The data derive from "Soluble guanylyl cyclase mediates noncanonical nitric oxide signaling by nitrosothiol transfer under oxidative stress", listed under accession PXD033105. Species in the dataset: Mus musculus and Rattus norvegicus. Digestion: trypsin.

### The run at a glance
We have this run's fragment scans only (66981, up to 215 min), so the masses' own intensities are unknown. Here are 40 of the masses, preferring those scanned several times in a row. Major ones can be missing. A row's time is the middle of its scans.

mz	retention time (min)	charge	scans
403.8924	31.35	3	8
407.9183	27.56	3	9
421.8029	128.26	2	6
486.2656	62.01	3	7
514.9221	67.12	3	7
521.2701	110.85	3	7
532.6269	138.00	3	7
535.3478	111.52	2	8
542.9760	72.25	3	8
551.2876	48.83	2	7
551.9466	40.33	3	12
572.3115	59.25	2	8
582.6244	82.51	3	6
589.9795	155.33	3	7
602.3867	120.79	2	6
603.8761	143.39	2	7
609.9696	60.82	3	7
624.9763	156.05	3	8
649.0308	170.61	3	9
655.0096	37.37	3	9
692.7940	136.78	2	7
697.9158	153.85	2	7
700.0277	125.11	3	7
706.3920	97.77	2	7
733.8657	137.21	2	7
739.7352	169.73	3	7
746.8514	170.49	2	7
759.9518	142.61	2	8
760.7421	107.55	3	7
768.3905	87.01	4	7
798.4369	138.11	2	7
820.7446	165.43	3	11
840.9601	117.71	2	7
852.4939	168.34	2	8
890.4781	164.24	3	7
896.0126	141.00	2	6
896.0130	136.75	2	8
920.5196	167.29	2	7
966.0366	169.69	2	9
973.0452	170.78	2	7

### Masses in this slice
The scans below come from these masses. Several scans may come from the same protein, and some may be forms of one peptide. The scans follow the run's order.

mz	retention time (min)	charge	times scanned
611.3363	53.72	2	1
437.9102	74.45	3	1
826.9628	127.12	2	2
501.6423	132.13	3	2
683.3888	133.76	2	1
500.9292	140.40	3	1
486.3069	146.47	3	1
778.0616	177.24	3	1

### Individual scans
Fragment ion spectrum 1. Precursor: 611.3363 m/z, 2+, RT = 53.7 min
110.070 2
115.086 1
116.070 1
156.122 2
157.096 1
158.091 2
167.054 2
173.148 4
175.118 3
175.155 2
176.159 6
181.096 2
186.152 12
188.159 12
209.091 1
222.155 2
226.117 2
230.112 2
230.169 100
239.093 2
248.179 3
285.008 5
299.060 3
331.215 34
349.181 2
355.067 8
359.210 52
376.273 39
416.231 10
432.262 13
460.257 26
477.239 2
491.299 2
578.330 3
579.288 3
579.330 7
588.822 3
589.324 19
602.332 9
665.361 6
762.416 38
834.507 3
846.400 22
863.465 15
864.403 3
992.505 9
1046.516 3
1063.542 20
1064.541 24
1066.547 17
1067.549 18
Fragment ions: 376.273 is y1 +K[+229.1629], 491.299 is y2 +D, 578.330 is y3 +S, 665.361 is y4 +S, 762.416 is y5 +P, 863.465 is y6 +T, 359.210 is b1 +[+229.1629]-E, 460.257 is b2 +T, 846.400 is b6, 331.215 is a1, 432.262 is a2, 602.332 is precursor-18^2, 230.169 is cleaved tag
Call: [+229.1629]-ETPSSDK[+229.1629] 0.95
Protein: DNA repair protein XRCC4 (Xrcc4, A0A8I5Y5Z6, Rattus norvegicus)

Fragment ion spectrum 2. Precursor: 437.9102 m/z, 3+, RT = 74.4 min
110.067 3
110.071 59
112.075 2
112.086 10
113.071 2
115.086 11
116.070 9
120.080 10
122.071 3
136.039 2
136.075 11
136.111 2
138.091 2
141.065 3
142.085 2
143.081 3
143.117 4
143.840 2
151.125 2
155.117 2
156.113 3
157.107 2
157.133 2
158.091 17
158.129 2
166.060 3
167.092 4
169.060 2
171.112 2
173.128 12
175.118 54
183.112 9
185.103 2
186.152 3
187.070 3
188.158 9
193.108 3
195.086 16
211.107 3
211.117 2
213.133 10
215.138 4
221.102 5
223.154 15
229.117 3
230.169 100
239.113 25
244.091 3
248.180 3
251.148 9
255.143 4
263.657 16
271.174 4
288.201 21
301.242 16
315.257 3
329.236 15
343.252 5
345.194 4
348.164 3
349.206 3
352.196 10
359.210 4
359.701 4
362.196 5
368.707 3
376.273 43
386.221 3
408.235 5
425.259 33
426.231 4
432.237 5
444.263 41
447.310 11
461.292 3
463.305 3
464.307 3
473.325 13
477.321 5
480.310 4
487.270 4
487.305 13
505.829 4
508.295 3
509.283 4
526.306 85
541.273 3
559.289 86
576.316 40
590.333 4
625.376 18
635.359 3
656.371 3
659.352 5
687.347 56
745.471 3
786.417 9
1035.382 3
Fragment ions: 175.118 is y1 +R, 288.201 is y2 +I, 425.259 is y3 +H, 213.133 is y3^2, 526.306 is y4 +T, 263.657 is y4^2, 625.376 is y5 +V, 329.236 is b1 +[+229.1629]-V, 444.263 is b2 +D, 559.289 is b3 +D, 687.347 is b4 +Q, 786.417 is b5 +V, 157.107 is y1-18, 158.091 is y1-17, 271.174 is y2-17, 408.235 is y3-17, 508.295 is y4-18, 509.283 is y4-17, 255.143 is y4-17^2, 368.707 is y6-17^2, 541.273 is b3-18, 301.242 is a1, 659.352 is a4, 432.237 is precursor-17^3, 211.117 is TH-28 internal, 221.102 is TH-18 internal, 223.154 is HI-28 internal, 239.113 is TH internal, 244.091 is DQ internal, 251.148 is HI internal, 352.196 is THI internal, 110.071 is H immonium, 112.086 is R-17 immonium, 230.169 is cleaved tag
Call: [+229.1629]-VDDQVTHIR 0.99
Protein: Tyrosine-protein phosphatase non-receptor type 6 (Ptpn6, P81718, Rattus norvegicus)

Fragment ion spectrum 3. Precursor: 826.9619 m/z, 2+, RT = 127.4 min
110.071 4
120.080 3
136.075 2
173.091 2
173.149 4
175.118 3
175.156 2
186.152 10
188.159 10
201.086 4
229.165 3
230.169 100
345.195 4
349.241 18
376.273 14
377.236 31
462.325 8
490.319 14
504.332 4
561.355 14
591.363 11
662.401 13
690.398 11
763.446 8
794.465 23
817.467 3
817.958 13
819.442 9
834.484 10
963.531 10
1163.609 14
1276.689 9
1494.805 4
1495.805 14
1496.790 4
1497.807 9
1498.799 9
Fragment ions: 376.273 is y1 +K[+229.1629], 504.332 is y3 +GA, 591.363 is y4 +S, 662.401 is y5 +A, 763.446 is y6 +T, 834.484 is y7 +A, 963.531 is y8 +E, 1163.609 is y10 +AE, 1276.689 is y11 +I, 377.236 is b1 +[+229.1629]-F, 490.319 is b2 +I, 561.355 is b3 +A, 690.398 is b4 +E, 819.442 is b5 +E, 349.241 is a1, 462.325 is a2, 817.958 is precursor-18^2, 173.091 is AT internal, 201.086 is AE internal, 120.080 is F immonium, 230.169 is cleaved tag
Call: [+229.1629]-FIAEEATASGAK[+229.1629] 0.99
Protein: Inositol monophosphatase 2 (Impa2, Q8CIN7, Rattus norvegicus)

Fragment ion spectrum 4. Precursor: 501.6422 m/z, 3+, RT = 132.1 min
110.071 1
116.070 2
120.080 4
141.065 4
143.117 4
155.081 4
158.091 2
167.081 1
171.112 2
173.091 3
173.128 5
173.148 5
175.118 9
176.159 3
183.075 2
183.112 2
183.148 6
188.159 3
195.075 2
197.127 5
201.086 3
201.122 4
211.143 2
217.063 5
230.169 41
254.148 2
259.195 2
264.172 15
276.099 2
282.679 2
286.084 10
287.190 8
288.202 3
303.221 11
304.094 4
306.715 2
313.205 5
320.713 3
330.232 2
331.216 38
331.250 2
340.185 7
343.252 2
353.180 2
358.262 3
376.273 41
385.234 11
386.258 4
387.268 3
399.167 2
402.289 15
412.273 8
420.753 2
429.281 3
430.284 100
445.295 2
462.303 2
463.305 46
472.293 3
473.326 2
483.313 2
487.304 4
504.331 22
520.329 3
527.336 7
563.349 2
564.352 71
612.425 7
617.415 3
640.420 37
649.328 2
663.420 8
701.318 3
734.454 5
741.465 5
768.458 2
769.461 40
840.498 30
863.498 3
Fragment ions: 376.273 is y1 +K[+229.1629], 463.305 is y2 +S, 564.352 is y3 +T, 282.679 is y3^2, 663.420 is y4 +V, 734.454 is y5 +A, 863.498 is y6 +E, 331.216 is b1 +[+229.1629]-T, 430.284 is b2 +V, 527.336 is b3 +P, 640.420 is b4 +I, 769.461 is b5 +E, 840.498 is b6 +A, 358.262 is y1-18, 445.295 is y2-18, 412.273 is b2-18, 303.221 is a1, 402.289 is a2, 612.425 is a4, 741.465 is a5, 143.117 is AV-28 internal, 171.112 is AV internal, 173.091 is EA-28 internal, 173.128 is VT-28 internal, 183.075 is EA-18 internal, 183.112 is VT-18 internal, 183.148 is PI-28 internal, 197.127 is VP internal, 201.086 is EA internal, 201.122 is VT internal, 211.143 is PI internal, 340.185 is PIE internal, 230.169 is cleaved tag
Call: [+229.1629]-TVPIEAVTSK[+229.1629] 0.99
Protein: Src substrate cortactin (Cttn, Q66HL2, Rattus norvegicus)

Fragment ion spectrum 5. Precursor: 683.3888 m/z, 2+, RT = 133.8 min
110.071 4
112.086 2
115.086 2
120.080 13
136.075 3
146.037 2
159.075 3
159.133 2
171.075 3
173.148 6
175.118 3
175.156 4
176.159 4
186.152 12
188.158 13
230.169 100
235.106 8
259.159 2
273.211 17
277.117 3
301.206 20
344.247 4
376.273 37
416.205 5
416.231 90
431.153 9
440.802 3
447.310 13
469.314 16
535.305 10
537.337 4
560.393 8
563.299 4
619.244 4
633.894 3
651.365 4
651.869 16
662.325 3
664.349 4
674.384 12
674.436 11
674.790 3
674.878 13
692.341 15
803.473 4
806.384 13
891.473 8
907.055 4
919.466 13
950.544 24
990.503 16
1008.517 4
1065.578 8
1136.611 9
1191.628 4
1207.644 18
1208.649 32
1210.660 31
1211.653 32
Fragment ions: 376.273 is y1 +K[+229.1629], 447.310 is y2 +A, 560.393 is y3 +L, 674.436 is y4 +N, 803.473 is y5 +E, 950.544 is y6 +F, 1065.578 is y7 +N[+0.9840], 301.206 is b1 +[+229.1629]-A, 416.231 is b2 +N[+0.9840], 563.299 is b3 +F, 692.341 is b4 +E, 806.384 is b5 +N, 919.466 is b6 +L, 990.503 is b7 +A, 273.211 is a1, 535.305 is a3, 664.349 is a4, 891.473 is a6, 674.384 is precursor-18^2, 674.878 is precursor-17^2, 277.117 is FE internal, 120.080 is F immonium, 230.169 is cleaved tag
Call: [+229.1629]-AN[+0.9840]FENLAK[+229.1629] 0.99
Protein: Src substrate cortactin (Cttn, Q66HL2, Rattus norvegicus)

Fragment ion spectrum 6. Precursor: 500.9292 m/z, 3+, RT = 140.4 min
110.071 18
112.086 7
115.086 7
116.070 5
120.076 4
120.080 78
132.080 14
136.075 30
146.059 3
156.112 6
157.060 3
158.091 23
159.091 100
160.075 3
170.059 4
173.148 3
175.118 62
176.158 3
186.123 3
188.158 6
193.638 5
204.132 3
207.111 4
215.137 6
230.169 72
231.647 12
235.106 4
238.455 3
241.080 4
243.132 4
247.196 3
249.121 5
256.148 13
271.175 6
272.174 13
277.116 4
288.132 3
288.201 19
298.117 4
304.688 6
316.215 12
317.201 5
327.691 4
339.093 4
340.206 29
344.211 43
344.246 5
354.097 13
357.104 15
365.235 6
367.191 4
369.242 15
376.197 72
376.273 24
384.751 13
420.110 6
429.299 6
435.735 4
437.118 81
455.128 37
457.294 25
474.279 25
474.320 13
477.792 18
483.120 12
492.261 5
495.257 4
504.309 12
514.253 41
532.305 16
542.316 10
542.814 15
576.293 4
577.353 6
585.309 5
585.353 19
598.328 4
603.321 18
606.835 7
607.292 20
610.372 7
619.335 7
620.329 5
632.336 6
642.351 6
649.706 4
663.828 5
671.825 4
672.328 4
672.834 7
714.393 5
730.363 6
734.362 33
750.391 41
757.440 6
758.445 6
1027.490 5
Fragment ions: 175.118 is y1 +R, 288.201 is y2 +L, 474.279 is y3 +W, 603.321 is y4 +E, 750.391 is y5 +F, 193.638 is b1^2 +[+229.1629]-R, 376.197 is b4^2 +YSD, 1027.490 is b6 +FE, 514.253 is b6^2, 607.292 is b7^2 +W, 663.828 is b8^2 +L, 158.091 is y1-17, 271.175 is y2-17, 585.309 is y4-18, 532.305 is b2-17, 619.335 is b3-17, 734.362 is b4-17, 367.191 is b4-18^2, 495.257 is precursor-17^3, 249.121 is FE-28 internal, 277.116 is FE internal, 112.086 is R-17 immonium, 120.080 is F immonium, 136.075 is Y immonium, 159.091 is W immonium, 230.169 is cleaved tag
Call: [+229.1629]-RYSDFEWLR 0.99
Protein: Sorting nexin-3 (Snx3, Q5U211, Rattus norvegicus)

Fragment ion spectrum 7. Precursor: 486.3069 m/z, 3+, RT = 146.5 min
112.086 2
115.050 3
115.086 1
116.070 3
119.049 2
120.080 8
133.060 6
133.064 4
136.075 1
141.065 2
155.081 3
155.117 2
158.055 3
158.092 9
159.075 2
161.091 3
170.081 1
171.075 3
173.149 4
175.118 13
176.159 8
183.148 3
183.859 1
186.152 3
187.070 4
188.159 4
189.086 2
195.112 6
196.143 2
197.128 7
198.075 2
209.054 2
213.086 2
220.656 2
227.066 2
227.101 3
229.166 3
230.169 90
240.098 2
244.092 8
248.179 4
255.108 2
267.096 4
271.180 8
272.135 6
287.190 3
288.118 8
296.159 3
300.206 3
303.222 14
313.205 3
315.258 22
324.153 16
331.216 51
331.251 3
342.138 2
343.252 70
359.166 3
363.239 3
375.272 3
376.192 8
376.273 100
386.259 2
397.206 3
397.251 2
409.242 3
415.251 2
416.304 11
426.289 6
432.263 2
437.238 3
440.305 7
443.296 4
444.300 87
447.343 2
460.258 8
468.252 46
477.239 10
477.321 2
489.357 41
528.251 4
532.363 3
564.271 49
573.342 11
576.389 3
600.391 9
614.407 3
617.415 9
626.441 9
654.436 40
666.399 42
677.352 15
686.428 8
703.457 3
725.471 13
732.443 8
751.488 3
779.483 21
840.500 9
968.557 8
Fragment ions: 376.273 is y1 +K[+229.1629], 489.357 is y2 +I, 617.415 is y3 +Q, 732.443 is y4 +D, 331.216 is b1 +[+229.1629]-T, 444.300 is b2 +L, 654.436 is b4 +PL, 725.471 is b5 +A, 840.500 is b6 +D, 968.557 is b7 +Q, 600.391 is y3-17, 426.289 is b2-18, 303.222 is a1, 416.304 is a2, 626.441 is a4, 397.206 is PLAD internal, 230.169 is cleaved tag
Call: [+229.1629]-TLPLADQIK[+229.1629] 0.99
Protein: DNA-directed RNA polymerase III subunit RPC5 (Polr3e, Q9CZT4, Mus musculus)

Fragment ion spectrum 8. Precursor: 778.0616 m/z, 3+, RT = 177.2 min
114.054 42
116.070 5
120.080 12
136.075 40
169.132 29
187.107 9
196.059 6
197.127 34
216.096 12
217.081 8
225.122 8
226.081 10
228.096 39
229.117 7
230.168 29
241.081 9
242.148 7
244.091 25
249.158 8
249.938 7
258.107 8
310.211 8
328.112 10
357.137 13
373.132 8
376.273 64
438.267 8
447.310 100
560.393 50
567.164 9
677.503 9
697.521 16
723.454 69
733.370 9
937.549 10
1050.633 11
Fragment ions: 376.273 is y1 +K[+229.1629], 447.310 is y2 +A, 560.393 is y3 +L, 723.454 is y4 +Y, 937.549 is y6 +DV, 1050.633 is y7 +I, 114.054 is b1 +[+42.0106]-A, 228.096 is b2 +N, 357.137 is b3 +E, 169.132 is PV-28 internal, 197.127 is PV internal, 216.096 is NE-28 internal, 226.081 is NE-18 internal, 229.117 is ID internal, 242.148 is IQ internal, 244.091 is NE internal, 258.107 is QE internal, 310.211 is PVI internal, 328.112 is DDP internal, 373.132 is NEE internal, 438.267 is PVIQ internal, 136.075 is Y immonium, 230.168 is cleaved tag
Call: [+42.0106]-ANEEDDPVIQEIDVYLAK[+229.1629] 0.99
Protein: DNA-directed RNA polymerase III subunit RPC5 (Polr3e, Q9CZT4, Mus musculus)

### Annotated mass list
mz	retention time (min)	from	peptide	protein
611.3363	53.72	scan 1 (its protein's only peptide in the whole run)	[+229.1629]-ETPSSDK[+229.1629]	Xrcc4 (rests on one peptide)
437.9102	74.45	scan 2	[+229.1629]-VDDQVTHIR	Ptpn6
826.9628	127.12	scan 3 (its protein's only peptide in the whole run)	[+229.1629]-FIAEEATASGAK[+229.1629]	Impa2 (rests on one peptide)
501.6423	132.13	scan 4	[+229.1629]-TVPIEAVTSK[+229.1629]	Cttn
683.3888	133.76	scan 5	[+229.1629]-AN[+0.9840]FENLAK[+229.1629]	Cttn
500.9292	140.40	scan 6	[+229.1629]-RYSDFEWLR	Snx3
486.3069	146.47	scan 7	[+229.1629]-TLPLADQIK[+229.1629]	Polr3e
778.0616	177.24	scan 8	[+42.0106]-ANEEDDPVIQEIDVYLAK[+229.1629]	Polr3e

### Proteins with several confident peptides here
- Scans 4 and 5: 2 peptides of Src substrate cortactin (Cttn, Q66HL2, Rattus norvegicus). These scans cover residues 300-309 and 315-322 of its 509 residues.
- Scans 7 and 8: 2 peptides of DNA-directed RNA polymerase III subunit RPC5 (Polr3e, Q9CZT4, Mus musculus). These scans cover residues 2-19 and 275-283 of its 710 residues.